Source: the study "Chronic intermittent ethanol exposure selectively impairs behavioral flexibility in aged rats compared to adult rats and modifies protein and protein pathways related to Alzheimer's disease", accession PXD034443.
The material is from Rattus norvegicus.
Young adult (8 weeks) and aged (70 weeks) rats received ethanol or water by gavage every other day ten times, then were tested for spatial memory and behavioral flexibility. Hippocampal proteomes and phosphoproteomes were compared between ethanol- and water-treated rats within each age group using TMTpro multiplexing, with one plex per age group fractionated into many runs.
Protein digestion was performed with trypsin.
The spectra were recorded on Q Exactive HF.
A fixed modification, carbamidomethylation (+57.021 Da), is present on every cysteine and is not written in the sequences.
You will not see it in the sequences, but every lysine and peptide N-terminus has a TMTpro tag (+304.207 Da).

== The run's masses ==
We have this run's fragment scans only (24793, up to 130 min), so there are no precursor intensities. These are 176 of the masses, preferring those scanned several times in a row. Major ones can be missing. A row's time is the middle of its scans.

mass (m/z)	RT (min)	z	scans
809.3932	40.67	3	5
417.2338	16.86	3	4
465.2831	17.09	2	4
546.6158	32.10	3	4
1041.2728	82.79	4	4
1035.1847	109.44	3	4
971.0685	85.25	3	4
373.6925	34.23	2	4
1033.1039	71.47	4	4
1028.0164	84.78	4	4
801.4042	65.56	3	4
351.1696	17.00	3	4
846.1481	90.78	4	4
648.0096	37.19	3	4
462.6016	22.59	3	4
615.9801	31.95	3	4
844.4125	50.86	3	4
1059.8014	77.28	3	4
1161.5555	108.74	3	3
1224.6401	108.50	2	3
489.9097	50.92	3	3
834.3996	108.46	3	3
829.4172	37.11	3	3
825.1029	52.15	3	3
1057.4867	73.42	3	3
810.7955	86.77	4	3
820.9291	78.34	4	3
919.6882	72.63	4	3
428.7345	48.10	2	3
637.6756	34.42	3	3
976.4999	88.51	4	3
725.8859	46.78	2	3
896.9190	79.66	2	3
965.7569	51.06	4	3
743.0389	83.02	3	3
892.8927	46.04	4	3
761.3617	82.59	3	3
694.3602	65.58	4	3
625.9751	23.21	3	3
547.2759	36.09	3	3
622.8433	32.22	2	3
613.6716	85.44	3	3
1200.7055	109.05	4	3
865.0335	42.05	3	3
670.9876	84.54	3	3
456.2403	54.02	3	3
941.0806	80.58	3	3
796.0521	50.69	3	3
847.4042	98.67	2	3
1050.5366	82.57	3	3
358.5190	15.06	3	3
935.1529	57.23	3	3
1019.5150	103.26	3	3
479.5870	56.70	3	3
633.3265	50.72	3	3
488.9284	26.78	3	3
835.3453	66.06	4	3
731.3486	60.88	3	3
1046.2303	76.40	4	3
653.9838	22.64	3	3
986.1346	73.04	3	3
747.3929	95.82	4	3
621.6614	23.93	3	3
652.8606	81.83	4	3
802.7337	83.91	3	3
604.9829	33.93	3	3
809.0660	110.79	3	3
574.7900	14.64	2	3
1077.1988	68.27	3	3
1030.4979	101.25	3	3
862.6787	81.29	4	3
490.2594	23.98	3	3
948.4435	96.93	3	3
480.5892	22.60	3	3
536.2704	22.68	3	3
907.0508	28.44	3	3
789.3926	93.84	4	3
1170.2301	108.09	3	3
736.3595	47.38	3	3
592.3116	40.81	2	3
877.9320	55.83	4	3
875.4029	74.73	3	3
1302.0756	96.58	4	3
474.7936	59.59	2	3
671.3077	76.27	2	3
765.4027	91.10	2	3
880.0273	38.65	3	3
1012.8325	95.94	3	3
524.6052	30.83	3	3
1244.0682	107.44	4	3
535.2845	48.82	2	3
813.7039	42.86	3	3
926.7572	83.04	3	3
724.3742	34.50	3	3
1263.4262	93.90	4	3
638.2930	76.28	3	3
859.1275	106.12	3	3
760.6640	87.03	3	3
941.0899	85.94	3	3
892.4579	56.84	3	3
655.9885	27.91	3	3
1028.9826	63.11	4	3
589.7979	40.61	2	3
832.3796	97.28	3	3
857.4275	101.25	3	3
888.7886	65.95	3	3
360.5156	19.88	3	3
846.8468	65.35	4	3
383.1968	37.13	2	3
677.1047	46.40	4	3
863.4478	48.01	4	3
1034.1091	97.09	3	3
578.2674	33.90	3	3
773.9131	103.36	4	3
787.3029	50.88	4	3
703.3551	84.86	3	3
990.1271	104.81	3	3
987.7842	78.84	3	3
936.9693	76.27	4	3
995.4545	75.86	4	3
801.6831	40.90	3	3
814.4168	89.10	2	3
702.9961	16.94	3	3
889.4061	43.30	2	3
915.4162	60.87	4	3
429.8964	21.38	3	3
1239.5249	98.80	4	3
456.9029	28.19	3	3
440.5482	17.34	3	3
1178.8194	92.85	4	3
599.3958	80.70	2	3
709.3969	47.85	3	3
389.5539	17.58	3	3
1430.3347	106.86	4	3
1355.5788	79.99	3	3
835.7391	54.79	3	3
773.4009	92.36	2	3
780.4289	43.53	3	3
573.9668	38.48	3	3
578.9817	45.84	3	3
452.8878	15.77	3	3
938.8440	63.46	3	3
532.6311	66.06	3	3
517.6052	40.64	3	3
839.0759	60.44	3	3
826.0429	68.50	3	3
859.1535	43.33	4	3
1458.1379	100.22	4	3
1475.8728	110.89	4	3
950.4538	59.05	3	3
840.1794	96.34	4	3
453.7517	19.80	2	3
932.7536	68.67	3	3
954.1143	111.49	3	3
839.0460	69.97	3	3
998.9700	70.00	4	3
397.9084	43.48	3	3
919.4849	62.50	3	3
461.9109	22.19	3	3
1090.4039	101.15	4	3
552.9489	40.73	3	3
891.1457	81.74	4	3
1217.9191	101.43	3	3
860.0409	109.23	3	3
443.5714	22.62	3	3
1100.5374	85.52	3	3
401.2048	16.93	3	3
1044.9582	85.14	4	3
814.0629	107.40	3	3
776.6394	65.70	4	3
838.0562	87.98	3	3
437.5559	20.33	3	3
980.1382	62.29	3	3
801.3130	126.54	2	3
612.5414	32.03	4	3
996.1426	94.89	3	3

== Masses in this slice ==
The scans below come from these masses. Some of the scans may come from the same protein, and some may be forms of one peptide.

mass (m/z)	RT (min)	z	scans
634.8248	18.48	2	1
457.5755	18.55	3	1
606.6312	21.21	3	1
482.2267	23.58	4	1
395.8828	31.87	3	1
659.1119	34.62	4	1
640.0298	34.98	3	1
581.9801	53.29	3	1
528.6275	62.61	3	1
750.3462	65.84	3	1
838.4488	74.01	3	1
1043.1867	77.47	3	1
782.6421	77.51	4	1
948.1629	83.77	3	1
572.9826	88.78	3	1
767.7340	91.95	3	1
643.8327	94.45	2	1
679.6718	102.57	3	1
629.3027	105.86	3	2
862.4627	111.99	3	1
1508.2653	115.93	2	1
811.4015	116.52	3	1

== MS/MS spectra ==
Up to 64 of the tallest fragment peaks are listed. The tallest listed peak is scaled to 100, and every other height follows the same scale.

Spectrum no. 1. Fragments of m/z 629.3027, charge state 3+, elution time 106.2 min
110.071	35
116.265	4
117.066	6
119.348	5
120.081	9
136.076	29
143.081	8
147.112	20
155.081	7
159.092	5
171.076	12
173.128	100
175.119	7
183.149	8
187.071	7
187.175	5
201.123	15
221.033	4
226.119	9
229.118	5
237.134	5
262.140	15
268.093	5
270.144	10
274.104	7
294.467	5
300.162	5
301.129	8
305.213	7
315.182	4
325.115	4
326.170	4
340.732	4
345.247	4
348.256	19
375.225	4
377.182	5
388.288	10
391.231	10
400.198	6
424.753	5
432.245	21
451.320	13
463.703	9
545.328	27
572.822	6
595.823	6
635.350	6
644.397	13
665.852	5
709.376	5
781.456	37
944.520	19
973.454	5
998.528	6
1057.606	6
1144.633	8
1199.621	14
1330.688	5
Putative peptide: unknown

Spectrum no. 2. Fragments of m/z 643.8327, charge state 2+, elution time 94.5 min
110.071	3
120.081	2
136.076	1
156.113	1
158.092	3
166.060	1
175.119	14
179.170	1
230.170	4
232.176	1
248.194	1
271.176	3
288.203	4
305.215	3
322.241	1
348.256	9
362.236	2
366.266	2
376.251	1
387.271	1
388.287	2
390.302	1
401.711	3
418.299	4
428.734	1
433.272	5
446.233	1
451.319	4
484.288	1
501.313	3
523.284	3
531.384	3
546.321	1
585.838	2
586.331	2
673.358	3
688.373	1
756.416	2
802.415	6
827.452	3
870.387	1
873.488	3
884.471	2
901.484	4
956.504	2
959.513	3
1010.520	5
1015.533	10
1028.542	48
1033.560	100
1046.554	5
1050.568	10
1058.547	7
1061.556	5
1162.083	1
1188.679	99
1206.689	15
Putative peptide: GAWS[Phospho]NVLR [fairly confident, 90%]
From: ADP/ATP translocase 2 (Slc25a5, Q09073) (or a close relative)
Peak labels: y1 175.12, y2 288.20, y3 387.27, y4 501.31, b1 362.24, b2 433.27, y1-NH3 158.09, y2-NH3 271.18, y4-NH3 484.29, y6-H3PO4 756.42, y7-H3PO4 827.45, b4-H3PO4 688.37, b5-H3PO4 802.42, b6-H3PO4 901.48, cleaved tag 305.22

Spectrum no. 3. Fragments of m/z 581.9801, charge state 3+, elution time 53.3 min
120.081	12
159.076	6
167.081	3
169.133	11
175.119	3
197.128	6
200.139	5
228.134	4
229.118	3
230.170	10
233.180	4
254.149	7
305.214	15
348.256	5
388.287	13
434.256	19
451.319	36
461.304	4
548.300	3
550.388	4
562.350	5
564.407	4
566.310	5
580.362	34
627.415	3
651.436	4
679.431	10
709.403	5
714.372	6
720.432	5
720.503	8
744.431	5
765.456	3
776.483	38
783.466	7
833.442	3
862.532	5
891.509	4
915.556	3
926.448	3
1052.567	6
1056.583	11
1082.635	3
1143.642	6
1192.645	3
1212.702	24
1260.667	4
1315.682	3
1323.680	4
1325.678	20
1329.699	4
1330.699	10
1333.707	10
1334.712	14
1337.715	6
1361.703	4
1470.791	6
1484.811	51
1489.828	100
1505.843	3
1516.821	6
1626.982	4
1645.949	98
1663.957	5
Putative peptide: EPS[Phospho]NPDRLK [fairly confident, 90%]
From: Eukaryotic translation initiation factor 4B (Eif4b, Q5RKG9)
Peak labels: y1 451.32, y2 564.41, y3 720.50, b1 434.26, y5-NH3 915.56, y8-H3PO4 1212.70, b4-H3PO4 714.37, b6-H3PO4 926.45, cleaved tag 305.21

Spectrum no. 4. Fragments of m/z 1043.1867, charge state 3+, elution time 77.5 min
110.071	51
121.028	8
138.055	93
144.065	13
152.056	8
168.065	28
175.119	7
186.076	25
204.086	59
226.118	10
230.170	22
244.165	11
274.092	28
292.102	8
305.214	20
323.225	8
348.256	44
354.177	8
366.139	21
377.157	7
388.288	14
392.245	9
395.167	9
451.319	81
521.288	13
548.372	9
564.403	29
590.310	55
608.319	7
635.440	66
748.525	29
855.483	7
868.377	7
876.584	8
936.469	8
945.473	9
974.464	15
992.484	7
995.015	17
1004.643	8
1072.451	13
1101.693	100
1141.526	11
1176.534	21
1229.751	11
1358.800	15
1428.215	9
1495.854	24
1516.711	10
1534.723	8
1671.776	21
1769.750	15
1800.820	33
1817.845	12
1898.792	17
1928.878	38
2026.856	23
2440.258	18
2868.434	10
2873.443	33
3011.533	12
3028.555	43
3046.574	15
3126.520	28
Putative peptide: SES[Phospho]PTADSDASSLHEQPQQIAIK [fairly confident, 85%]; or SESPT[Phospho]ADSDASSLHEQPQQIAIK [doubtful, 15%]
From: Microfibrillar-associated protein 3-like (Mfap3l, Q6AYP2)
Peak labels (top candidate): y1 451.32, y2 564.40, y3 635.44, y4 748.53, y5 876.58, y6 1004.64, y7 1101.69, y8 1229.75, y9 1358.80, y10 1495.85, y20 2440.26, b1 392.25, b2 521.29, b7 1072.45, b14 1769.75, b15 1898.79, b16 2026.86, b3-H3PO4 590.31, b5-H2O 868.38, b9-H3PO4 1176.53, b13-H3PO4 1534.72, b14-H3PO4 1671.78, b15-H3PO4 1800.82, b16-H3PO4 1928.88, b19-H3PO4++ 1141.53, QP internal 226.12, QPQ internal 354.18, HEQ-H2O internal 377.16, HEQ internal 395.17, immonium H 110.07, cleaved tag 305.21

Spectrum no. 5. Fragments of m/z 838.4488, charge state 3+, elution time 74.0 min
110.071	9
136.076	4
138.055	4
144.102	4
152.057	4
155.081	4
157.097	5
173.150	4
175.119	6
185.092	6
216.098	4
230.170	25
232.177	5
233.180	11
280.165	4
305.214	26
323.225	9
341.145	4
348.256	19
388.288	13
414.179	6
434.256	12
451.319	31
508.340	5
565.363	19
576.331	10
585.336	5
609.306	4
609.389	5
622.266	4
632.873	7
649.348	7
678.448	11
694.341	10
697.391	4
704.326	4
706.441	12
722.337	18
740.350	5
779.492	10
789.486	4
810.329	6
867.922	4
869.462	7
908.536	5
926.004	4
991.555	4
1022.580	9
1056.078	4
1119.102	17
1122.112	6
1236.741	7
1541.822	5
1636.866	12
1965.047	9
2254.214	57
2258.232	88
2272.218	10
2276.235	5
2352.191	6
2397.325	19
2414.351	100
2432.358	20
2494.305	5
Putative peptide: ESEKS[Phospho]LENETLNK [leaning, 65%]; or ES[Phospho]EKSLENETLNK [doubtful, 35%]
From: Eukaryotic translation initiation factor 4B (Eif4b, Q5RKG9)
Peak labels (top candidate): y1 451.32, y2 565.36, y3 678.45, y4 779.49, y5 908.54, y6 1022.58, b1 434.26, b9++ 867.92, y12-H3PO4++ 991.56, b5-H3PO4++ 576.33, b6-H3PO4++ 632.87, b7-H3PO4++ 697.39, b9-H3PO4 1636.87, b10-H3PO4++ 869.46, b11-H3PO4++ 926.00, b12-H3PO4 1965.05, cleaved tag 305.21

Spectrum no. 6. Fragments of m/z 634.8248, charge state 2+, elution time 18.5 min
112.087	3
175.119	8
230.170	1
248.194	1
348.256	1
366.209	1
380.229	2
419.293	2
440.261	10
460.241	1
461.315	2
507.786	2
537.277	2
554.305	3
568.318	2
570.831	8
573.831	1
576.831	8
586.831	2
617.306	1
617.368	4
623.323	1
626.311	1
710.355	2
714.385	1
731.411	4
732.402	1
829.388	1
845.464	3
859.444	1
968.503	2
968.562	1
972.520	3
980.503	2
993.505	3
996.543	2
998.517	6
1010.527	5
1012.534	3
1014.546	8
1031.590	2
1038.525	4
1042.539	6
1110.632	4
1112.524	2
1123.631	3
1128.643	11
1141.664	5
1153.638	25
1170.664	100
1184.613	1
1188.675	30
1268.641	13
Putative peptide: RSS[Phospho]NPPAR [leaning, 75%]; or RS[Phospho]SNPPAR [doubtful, 15%]
From: Eukaryotic translation initiation factor 4B (Eif4b, Q5RKG9)
Peak labels (top candidate): y1 175.12, y4 440.26, y5 554.31, b1 461.32, b4 829.39, y5-NH3 537.28, y6-H3PO4 623.32, y7-H3PO4 710.36, b3-H3PO4 617.37, b4-H3PO4 731.41, b4-H3PO4++ 366.21, p-NH3++ 626.31, p 1268.64, immonium R-NH3 112.09

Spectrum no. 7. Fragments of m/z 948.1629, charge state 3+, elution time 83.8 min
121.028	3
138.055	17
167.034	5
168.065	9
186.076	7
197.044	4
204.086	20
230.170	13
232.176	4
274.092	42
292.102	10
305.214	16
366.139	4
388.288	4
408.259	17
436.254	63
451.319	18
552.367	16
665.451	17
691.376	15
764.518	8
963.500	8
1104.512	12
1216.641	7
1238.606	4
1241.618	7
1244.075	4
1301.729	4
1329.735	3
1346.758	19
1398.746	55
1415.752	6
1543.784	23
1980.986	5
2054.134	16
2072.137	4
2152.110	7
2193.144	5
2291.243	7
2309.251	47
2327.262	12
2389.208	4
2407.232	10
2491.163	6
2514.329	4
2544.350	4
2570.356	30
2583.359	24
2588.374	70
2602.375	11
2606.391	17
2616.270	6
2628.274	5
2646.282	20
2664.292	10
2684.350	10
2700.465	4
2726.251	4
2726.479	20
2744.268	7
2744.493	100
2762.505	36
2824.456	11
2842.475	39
Putative peptide: MPGTPGTGGRLS[Phospho]PENNQVLTK [fairly confident, 90%]
From: Transcription initiation factor TFIID subunit 12 (Taf12, A0A0G2JZ70)
Peak labels: y1 451.32, y2 552.37, y3 665.45, y4 764.52, y9 1346.76, y17 2152.11, y20 2407.23, b1 436.25, b4 691.38, b10 1216.64, b11 1329.74, y17-H3PO4 2054.13, y20-H3PO4 2309.25, y20-H2O 2389.21, b12-H3PO4 1398.75, b17-H3PO4 1980.99, b19-H3PO4 2193.14, a1 408.26, a11 1301.73, p 2842.48, cleaved tag 305.21

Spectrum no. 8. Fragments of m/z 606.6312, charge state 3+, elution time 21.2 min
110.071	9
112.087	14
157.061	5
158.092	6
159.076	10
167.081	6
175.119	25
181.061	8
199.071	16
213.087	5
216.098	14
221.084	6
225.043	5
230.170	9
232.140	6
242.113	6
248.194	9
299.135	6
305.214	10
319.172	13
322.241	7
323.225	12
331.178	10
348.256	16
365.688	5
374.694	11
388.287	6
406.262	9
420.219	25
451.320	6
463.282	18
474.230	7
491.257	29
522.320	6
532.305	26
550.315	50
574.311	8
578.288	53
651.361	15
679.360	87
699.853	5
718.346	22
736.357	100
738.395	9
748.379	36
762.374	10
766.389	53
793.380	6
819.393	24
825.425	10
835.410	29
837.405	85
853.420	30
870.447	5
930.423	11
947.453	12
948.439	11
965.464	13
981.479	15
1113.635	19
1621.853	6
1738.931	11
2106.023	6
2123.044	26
Putative peptide: TGSESSQTGTSATSGR [confident, 99%]
From: Eukaryotic translation initiation factor 4B (Eif4b, Q5RKG9)
Peak labels: y1 175.12, y2 232.14, y3 319.17, y4 420.22, y5 491.26, y6 578.29, y8 736.36, y9 837.41, y10 965.46, b1 406.26, b2 463.28, b3 550.32, b4 679.36, b5 766.39, b6 853.42, b7 981.48, y1-NH3 158.09, y5-NH3 474.23, y8-H2O 718.35, y9-H2O 819.39, y10-H2O 947.45, y10-NH3 948.44, b3-H2O 532.31, b5-H2O 748.38, b6-H2O 835.41, a3 522.32, a4 651.36, a5 738.40, a6 825.43, TG internal 159.08, SQ internal 216.10, immonium R-NH3 112.09, cleaved tag 305.21

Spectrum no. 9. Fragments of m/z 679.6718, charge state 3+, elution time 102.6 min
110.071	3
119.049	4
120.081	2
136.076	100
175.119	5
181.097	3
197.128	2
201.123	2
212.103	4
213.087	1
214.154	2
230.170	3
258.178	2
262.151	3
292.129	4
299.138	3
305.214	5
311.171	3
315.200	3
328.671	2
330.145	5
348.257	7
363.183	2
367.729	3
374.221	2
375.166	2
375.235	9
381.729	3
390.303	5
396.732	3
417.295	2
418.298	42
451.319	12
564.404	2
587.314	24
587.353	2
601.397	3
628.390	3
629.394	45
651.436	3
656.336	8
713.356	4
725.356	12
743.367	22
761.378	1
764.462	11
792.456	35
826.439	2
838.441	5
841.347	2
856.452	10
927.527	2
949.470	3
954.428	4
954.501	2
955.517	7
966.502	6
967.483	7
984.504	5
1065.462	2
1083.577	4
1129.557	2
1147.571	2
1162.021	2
Putative peptide: LPNYYQLSS[Phospho]PDLSR [confident, 98%]
From: Popeye domain-containing 3 (Popdc3, Q3BCU3)
Peak labels: y1 175.12, y2 262.15, y3 375.24, y5 587.31, y7 841.35, y8 954.43, b1 418.30, b3 629.39, b4 792.46, b5 955.52, b6 1083.58, y6-H3PO4 656.34, y6-H3PO4++ 328.67, y7-H3PO4 743.37, y8-H3PO4 856.45, y9-H3PO4 984.50, y9-NH3 1065.46, y10-H3PO4 1147.57, a1 390.30, a3 601.40, a4 764.46, a5 927.53, LS internal 201.12, PN internal 212.10, PD internal 213.09, YQ internal 292.13, PNY internal 375.17, immonium Y 136.08, cleaved tag 305.21

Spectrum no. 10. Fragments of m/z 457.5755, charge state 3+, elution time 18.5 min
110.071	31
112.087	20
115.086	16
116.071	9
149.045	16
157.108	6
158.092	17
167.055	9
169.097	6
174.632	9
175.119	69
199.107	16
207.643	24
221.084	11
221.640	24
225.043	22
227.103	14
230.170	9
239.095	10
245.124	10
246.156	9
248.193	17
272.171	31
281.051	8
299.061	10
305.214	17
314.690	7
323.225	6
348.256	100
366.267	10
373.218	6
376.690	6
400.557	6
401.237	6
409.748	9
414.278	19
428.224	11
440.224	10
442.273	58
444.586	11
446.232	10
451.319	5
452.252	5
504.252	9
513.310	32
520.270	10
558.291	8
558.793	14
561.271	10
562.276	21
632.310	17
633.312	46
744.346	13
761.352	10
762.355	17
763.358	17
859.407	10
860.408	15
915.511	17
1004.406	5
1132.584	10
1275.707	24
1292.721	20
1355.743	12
Putative peptide: HAPEAGGSGQR [confident, 99%]
From: A-kinase anchor protein 5 (Akap5, P24587)
Peak labels: y1 175.12, y5 504.25, y6 561.27, y7 632.31, y8 761.35, b1 442.27, b1++ 221.64, b2 513.31, y1-H2O 157.11, y1-NH3 158.09, a1 414.28, immonium H 110.07, immonium R-NH3 112.09, cleaved tag 305.21

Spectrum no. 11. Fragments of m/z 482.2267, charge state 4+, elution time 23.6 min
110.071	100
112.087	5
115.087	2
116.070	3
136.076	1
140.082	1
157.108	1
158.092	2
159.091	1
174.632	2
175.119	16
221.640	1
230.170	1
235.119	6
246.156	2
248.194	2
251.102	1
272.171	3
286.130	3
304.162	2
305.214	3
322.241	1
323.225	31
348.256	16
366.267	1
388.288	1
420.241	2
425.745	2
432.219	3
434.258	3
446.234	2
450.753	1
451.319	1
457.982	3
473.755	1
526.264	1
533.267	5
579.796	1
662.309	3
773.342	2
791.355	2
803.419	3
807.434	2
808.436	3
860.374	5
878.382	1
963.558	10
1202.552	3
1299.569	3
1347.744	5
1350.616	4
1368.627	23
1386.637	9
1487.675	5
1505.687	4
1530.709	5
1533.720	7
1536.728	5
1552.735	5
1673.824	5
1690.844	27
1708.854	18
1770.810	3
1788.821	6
Putative peptide: HPSWRS[Phospho]EETQER [tentative, 55%]; or HPS[Phospho]WRSEETQER [tentative, 45%]
From: Eukaryotic translation initiation factor 4B (Eif4b, Q5RKG9)
Peak labels (top candidate): y1 175.12, y2 304.16, y3 432.22, y4 533.27, y5 662.31, y6 791.36, b1++ 221.64, y1-H2O 157.11, y1-NH3 158.09, y6-H2O 773.34, y7-H3PO4 860.37, y9-H3PO4 1202.55, y11-H3PO4 1386.64, immonium H 110.07, immonium R-NH3 112.09, immonium W 159.09, cleaved tag 305.21

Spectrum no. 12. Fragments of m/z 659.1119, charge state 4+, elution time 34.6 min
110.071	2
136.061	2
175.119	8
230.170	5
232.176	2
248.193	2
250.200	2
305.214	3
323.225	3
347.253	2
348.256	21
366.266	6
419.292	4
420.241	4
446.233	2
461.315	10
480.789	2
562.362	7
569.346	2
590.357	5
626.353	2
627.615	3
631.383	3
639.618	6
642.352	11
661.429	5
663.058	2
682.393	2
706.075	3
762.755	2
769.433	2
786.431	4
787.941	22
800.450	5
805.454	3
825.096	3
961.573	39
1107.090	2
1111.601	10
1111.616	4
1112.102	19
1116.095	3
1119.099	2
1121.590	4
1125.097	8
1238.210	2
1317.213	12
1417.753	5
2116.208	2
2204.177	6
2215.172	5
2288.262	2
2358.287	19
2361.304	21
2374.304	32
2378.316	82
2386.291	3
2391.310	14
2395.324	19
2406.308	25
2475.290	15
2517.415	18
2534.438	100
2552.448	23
Putative peptide: DEKRPEAAS[Phospho]PQKER [fairly confident, 90%]
From: A-kinase anchor protein 5 (Akap5, P24587)
Peak labels: y1 175.12, y5 961.57, b1 420.24, b4++ 569.35, b6++ 682.39, y13-H3PO4 2116.21, b9-H3PO4++ 787.94, p++ 1317.21, cleaved tag 305.21

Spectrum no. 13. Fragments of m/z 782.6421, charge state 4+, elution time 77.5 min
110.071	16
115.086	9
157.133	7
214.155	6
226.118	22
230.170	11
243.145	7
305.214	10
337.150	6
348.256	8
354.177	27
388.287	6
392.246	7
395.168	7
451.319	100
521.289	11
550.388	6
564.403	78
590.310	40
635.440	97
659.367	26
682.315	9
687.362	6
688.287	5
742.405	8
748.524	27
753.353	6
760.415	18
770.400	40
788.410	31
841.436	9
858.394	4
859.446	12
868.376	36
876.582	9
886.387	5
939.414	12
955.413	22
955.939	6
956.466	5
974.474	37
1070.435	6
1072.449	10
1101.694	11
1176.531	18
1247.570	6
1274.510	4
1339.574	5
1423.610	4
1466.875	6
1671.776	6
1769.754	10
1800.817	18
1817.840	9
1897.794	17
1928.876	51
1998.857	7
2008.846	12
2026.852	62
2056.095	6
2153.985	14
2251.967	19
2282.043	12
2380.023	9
The same neutral mass as scan 4, at another charge and at about the same time. Shared peaks include that scan's b14, b16, y1, y2, y3, y4, y5 and y7.
Putative peptide: SES[Phospho]PTADSDASSLHEQPQQIAIK [confident, 99%]
From: Microfibrillar-associated protein 3-like (Mfap3l, Q6AYP2)
Peak labels: y1 451.32, y2 564.40, y3 635.44, y4 748.52, y5 876.58, y7 1101.69, y16 2056.10, b1 392.25, b2 521.29, b3 688.29, b5 886.39, b7 1072.45, b9 1274.51, b14 1769.75, b16 2026.85, b18 2251.97, b19 2380.02, b3-H3PO4 590.31, b4-H3PO4 687.36, b5-H3PO4 788.41, b5-H2O 868.38, b6-H3PO4 859.45, b6-H2O 939.41, b7-H3PO4 974.47, b9-H3PO4 1176.53, b10-H3PO4 1247.57, b14-H3PO4 1671.78, b15-H3PO4 1800.82, b16-H3PO4 1928.88, b16-H2O 2008.85, b18-H3PO4 2153.99, b19-H3PO4 2282.04, a5 858.39, a16 1998.86, QP internal 226.12, QPQ internal 354.18, HEQ internal 395.17, immonium H 110.07, cleaved tag 305.21

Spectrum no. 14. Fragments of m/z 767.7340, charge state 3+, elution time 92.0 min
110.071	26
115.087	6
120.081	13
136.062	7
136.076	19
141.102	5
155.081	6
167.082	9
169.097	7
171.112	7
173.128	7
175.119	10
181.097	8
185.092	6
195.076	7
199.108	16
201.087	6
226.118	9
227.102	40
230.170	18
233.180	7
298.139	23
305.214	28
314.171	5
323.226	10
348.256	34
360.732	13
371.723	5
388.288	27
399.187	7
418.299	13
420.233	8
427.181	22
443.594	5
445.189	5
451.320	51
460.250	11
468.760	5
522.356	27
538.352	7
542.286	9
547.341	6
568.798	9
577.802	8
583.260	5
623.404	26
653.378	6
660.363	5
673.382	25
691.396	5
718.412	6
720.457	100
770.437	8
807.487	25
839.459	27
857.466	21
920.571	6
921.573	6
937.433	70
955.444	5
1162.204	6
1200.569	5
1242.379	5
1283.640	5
Putative peptide: LEGS[Phospho]PSPEAELSPTAK [leaning, 70%]; or LEGSPS[Phospho]PEAELSPTAK [doubtful, 25%]
From: KIAA0232 homolog (Kiaa0232, A0A8I6A9Y3)
Peak labels (top candidate): y1 451.32, y2 522.36, y3 623.40, y4 720.46, y4++ 360.73, y5 807.49, y6 920.57, b1 418.30, b2 547.34, b6 955.44, b4-H3PO4 673.38, b5-H3PO4 770.44, b6-H3PO4 857.47, b6-H2O 937.43, b10-H3PO4 1283.64, PS-H2O internal 167.08, PT-CO internal 171.11, PT-H2O internal 181.10, PS internal 185.09, PT internal 199.11, EA internal 201.09, PE internal 227.10, PEA internal 298.14, AEL internal 314.17, PEAE internal 427.18, cleaved tag 305.21, y6 iso1 921.57

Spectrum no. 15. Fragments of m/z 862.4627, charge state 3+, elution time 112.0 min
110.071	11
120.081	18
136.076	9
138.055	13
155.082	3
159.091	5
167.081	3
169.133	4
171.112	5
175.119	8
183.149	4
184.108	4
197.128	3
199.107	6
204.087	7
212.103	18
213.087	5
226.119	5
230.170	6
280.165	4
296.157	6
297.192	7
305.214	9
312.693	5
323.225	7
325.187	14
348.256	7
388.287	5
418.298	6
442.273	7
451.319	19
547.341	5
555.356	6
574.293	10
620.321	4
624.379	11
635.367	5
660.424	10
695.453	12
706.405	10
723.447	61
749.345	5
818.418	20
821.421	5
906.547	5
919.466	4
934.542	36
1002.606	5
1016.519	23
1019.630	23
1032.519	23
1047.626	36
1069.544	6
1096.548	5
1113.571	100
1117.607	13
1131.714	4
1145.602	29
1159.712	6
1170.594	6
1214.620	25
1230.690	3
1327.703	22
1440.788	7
Putative peptide: HLS[Phospho]VPNIIITPPTPTGMGLSR [confident, 99%]
From: Similar to human chromosome 16 open reading frame 74 (C19h16orf74, A0ABK0LN97)
Peak labels: y1 175.12, y6 620.32, y8 818.42, y9 919.47, y10 1016.52, y11 1113.57, y12 1214.62, y13 1327.70, y14 1440.79, b1 442.27, b2 555.36, b4 821.42, b6 1032.52, b7 1145.60, y11-NH3 1096.55, b3-H3PO4 624.38, b3-H3PO4++ 312.69, b4-H3PO4 723.45, b6-H3PO4 934.54, b7-H3PO4 1047.63, a7 1117.61, VP-CO internal 169.13, GL internal 171.11, PN-CO internal 184.11, VP internal 197.13, TP internal 199.11, PN internal 212.10, PNI internal 325.19, immonium H 110.07, cleaved tag 305.21

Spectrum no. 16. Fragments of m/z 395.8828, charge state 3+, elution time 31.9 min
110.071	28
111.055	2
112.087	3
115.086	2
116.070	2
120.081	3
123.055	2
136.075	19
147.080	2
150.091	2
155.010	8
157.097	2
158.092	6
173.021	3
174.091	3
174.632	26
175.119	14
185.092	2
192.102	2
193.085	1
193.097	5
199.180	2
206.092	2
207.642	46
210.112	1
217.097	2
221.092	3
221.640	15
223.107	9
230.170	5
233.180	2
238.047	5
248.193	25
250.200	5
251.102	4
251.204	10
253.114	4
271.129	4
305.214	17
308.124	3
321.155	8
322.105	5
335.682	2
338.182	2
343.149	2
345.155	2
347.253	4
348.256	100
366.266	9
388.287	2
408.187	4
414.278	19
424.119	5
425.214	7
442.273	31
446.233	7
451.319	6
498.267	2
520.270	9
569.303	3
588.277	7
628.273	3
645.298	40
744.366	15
Putative peptide: HVGYSYR [confident, 99%]
From: Glutamate receptor 1 (Gria1, P19490)
Peak labels: y1 175.12, y2 338.18, y3 425.21, y4 588.28, y5 645.30, y6 744.37, b1 442.27, b1++ 221.64, y1-NH3 158.09, y2-NH3 321.16, y3-NH3 408.19, y5-NH3 628.27, a1 414.28, GYS internal 308.12, immonium H 110.07, immonium R-NH3 112.09, immonium Y 136.08, cleaved tag 305.21

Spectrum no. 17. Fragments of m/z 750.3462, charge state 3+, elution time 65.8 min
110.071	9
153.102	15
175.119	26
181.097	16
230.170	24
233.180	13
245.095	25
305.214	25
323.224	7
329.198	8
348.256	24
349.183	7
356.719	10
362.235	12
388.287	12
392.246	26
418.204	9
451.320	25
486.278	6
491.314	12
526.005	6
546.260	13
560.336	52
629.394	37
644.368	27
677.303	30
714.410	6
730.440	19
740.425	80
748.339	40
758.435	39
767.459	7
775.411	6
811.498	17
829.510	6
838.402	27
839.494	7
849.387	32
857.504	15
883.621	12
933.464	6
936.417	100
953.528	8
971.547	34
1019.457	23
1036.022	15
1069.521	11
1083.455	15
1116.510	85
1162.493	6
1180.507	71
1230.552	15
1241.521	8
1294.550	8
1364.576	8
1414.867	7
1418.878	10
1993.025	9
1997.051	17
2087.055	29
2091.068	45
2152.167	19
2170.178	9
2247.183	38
Putative peptide: SVS[Phospho]PTVNPM[Oxidation]STAMQNER [confident, 99%]
From: receptor protein serine/threonine kinase (Bmpr2, F1LQC5)
Peak labels: y1 175.12, y3 418.20, y4 546.26, y5 677.30, y6 748.34, y7 849.39, y8 936.42, y9 1083.46, y10 1180.51, y11 1294.55, b1 392.25, b2 491.31, b7 1069.52, y9-CH4SO 1019.46, y10-CH4SO 1116.51, y10-H2O 1162.49, y11-CH4SO 1230.55, b3-H3PO4 560.34, b5-H3PO4 758.44, b5-H2O 838.40, b6-H3PO4 857.50, b7-H3PO4 971.55, PM[Oxidation] internal 245.10, cleaved tag 305.21

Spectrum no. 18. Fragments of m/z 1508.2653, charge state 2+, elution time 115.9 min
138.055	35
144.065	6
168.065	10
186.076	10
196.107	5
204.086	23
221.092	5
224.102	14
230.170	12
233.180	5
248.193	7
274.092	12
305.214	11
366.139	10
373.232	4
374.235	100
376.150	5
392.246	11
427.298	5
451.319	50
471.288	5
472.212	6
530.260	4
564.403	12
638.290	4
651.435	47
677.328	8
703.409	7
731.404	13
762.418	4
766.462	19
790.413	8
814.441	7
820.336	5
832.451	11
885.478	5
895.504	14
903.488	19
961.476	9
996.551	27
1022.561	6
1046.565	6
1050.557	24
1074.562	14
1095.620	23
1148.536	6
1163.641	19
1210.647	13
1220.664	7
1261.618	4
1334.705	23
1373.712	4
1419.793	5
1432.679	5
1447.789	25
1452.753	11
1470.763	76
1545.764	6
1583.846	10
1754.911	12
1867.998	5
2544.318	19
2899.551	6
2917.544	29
Putative peptide: S[Phospho]PPYTAFLGNLPYDVTEDSIK [confident, 99%]
From: Eukaryotic translation initiation factor 4B (Eif4b, Q5RKG9)
Peak labels: y1 451.32, y2 564.40, y3 651.44, y4 766.46, y5 895.50, y6 996.55, y7 1095.62, y8 1210.65, y9 1373.71, y10 1470.76, y11 1583.85, y13 1754.91, y14 1868.00, y20 2544.32, b1 472.21, b7 1148.54, b8 1261.62, b10 1432.68, b11 1545.76, y10-H2O 1452.75, b2-H3PO4 471.29, b4-H3PO4 731.40, b5-H3PO4 832.45, b6-H3PO4 903.49, b7-H3PO4 1050.56, b8-H3PO4 1163.64, b9-H3PO4 1220.66, b10-H3PO4 1334.71, b11-H3PO4 1447.79, PYD internal 376.15, PPYTA internal 530.26, PPYTAF internal 677.33, cleaved tag 305.21

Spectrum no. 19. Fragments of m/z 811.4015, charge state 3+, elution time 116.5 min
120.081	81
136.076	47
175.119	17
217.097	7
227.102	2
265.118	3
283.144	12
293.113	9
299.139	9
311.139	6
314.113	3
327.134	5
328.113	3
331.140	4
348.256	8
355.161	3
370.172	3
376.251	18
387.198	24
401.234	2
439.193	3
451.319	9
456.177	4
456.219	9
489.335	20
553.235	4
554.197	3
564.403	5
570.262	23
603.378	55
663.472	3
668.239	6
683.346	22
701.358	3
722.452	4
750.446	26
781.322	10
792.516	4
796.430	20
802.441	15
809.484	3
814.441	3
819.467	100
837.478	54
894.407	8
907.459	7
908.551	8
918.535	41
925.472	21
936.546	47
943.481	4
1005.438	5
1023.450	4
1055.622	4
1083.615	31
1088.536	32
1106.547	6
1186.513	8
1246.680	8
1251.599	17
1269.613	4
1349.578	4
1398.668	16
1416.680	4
Putative peptide: ALNFSVFYYEILNS[Phospho]PDR [confident, 99%]
From: 14-3-3 protein epsilon (Ywhae, P62260)
Peak labels: y1 175.12, y3 387.20, y4 554.20, y5 668.24, y6 781.32, y7 894.41, y8 1023.45, y9 1186.51, y10 1349.58, b1 376.25, b2 489.34, b3 603.38, b4 750.45, b5 837.48, b6 936.55, b7 1083.62, b8 1246.68, y3-NH3 370.17, y4-H3PO4 456.22, y5-H3PO4 570.26, y6-H3PO4 683.35, y7-H3PO4 796.43, y7-NH3++ 439.19, y8-H3PO4 925.47, y8-H2O 1005.44, y9-H3PO4 1088.54, y10-H3PO4 1251.60, y11-H3PO4 1398.67, b5-H2O 819.47, b6-H2O 918.54, a1 348.26, a4 722.45, a5 809.48, a6 908.55, a7 1055.62, YE-CO internal 265.12, FY-CO internal 283.14, YE internal 293.11, YY-CO internal 299.14, FY internal 311.14, YY internal 327.13, YYE internal 456.18, immonium F 120.08, immonium Y 136.08

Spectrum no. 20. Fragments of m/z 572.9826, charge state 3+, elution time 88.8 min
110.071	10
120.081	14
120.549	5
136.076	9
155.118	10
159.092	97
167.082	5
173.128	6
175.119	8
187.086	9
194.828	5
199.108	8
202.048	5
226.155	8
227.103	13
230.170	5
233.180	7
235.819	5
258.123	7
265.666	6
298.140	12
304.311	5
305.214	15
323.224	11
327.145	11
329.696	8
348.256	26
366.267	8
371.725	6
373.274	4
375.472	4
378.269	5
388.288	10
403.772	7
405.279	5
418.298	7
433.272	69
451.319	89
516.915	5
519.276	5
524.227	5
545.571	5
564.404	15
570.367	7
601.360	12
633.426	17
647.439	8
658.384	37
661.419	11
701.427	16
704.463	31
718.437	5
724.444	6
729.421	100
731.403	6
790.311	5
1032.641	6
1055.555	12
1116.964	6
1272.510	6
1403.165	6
Putative peptide: QPAGAWAS[Phospho]IK [confident, 99%]
From: A-kinase anchor protein 5 (Akap5, P24587)
Peak labels: y1 451.32, y2 564.40, y3 731.40, b1 433.27, b3 601.36, b4 658.38, b5 729.42, y3-H3PO4 633.43, y4-H3PO4 704.46, b8-H3PO4 1055.56, a1 405.28, a5 701.43, AW internal 258.12, immonium W 159.09, cleaved tag 305.21

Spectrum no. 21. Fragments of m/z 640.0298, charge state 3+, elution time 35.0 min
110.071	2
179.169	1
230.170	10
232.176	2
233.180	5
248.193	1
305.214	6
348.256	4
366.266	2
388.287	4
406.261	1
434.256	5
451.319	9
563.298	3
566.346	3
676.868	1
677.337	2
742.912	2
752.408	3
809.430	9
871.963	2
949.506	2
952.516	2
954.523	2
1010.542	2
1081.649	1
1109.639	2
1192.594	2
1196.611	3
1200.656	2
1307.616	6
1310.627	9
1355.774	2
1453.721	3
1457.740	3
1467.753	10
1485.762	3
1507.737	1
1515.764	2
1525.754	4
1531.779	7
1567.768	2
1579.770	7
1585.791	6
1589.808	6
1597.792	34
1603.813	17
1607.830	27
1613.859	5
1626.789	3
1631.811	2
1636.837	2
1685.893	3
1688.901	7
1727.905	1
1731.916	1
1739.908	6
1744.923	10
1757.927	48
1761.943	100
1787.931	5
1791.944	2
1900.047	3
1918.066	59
Putative peptide: EENKGGEDK [fairly confident, 90%]
From: 14-3-3 protein epsilon (Ywhae, P62260)
Peak labels: y1 451.32, y2 566.35, y4 752.41, y5 809.43, y7 1355.77, y8++ 742.91, b1 434.26, b2 563.30, b3 677.34, b4 1109.64, b7++ 676.87, b8 1467.75, a1 406.26, a4 1081.65, p 1918.07, cleaved tag 305.21

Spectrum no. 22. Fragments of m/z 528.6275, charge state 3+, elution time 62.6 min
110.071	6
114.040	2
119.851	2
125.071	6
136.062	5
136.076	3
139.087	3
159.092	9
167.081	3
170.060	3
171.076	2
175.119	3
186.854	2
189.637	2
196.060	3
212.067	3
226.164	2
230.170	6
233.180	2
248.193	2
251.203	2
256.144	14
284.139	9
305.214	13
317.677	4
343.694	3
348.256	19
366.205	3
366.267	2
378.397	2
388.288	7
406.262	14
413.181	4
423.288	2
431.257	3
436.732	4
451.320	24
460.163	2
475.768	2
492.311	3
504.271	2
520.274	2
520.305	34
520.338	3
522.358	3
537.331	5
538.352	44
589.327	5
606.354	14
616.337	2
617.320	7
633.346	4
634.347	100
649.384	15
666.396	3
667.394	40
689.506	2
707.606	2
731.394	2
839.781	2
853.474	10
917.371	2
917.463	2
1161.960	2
Putative peptide: TNNPWESK [confident, 99%]
From: ATP synthase F(0) complex subunit 8 (Mt-atp8, P11608)
Peak labels: y1 451.32, y1++ 226.16, y2 538.35, y3 667.39, y4 853.47, y5++ 475.77, b1 406.26, b2 520.31, b3 634.35, b4 731.39, y2-H2O 520.34, y3-H2O 649.38, b3-H2O 616.34, b3-NH3 617.32, a2 492.31, a3 606.35, PW-CO internal 256.14, PW internal 284.14, PWE internal 413.18, immonium W 159.09, cleaved tag 305.21

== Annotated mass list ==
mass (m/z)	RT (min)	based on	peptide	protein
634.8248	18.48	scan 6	RSS[Phospho]NPPAR (site uncertain)	Eif4b
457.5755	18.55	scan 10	HAPEAGGSGQR	Akap5
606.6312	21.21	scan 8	TGSESSQTGTSATSGR	Eif4b
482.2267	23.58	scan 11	HPSWRS[Phospho]EETQER (site uncertain)	Eif4b
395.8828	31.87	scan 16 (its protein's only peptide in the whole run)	HVGYSYR	Gria1 (rests on one peptide)
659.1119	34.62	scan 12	DEKRPEAAS[Phospho]PQKER	Akap5
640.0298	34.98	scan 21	EENKGGEDK	Ywhae
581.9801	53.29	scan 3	EPS[Phospho]NPDRLK	Eif4b
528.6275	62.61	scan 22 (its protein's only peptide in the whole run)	TNNPWESK	Mt-atp8 (rests on one peptide)
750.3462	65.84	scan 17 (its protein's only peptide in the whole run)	SVS[Phospho]PTVNPM[Oxidation]STAMQNER	Bmpr2 (rests on one peptide)
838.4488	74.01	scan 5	ESEKS[Phospho]LENETLNK (site uncertain)	Eif4b
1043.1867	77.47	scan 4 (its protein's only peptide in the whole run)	SES[Phospho]PTADSDASSLHEQPQQIAIK (site uncertain)	Mfap3l (rests on one peptide)
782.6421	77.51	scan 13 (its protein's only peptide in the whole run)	SES[Phospho]PTADSDASSLHEQPQQIAIK	Mfap3l (rests on one peptide)
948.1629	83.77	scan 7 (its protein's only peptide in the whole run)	MPGTPGTGGRLS[Phospho]PENNQVLTK	Taf12 (rests on one peptide)
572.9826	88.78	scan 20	QPAGAWAS[Phospho]IK	Akap5
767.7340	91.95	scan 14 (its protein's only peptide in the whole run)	LEGS[Phospho]PSPEAELSPTAK (site uncertain)	KIAA0232 homolog (A0A8I6A9Y3) (rests on one peptide)
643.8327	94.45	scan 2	GAWS[Phospho]NVLR	Slc25a5 (or a close relative)
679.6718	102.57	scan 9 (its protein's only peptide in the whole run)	LPNYYQLSS[Phospho]PDLSR	Popdc3 (rests on one peptide)
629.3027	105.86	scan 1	unknown	-
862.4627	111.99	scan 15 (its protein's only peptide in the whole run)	HLS[Phospho]VPNIIITPPTPTGMGLSR	C19h16orf74 (rests on one peptide)
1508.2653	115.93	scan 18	S[Phospho]PPYTAFLGNLPYDVTEDSIK	Eif4b
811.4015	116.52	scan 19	ALNFSVFYYEILNS[Phospho]PDR	Ywhae

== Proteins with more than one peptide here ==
- Scans 3, 5, 6, 8, 11 and 18: 6 peptides of Eukaryotic translation initiation factor 4B (Eif4b, Q5RKG9). These scans cover residues 93-113, 129-137, 404-415, 420-435, 441-453 and 487-494 of its 611 residues.
- Scans 10, 12 and 20: 3 peptides of A-kinase anchor protein 5 (Akap5, P24587). These scans cover residues 14-27 and 61-81 of its 714 residues.
- Scans 19 and 21: 2 peptides of 14-3-3 protein epsilon (Ywhae, P62260). These scans cover residues 70-78 and 174-190 of its 255 residues.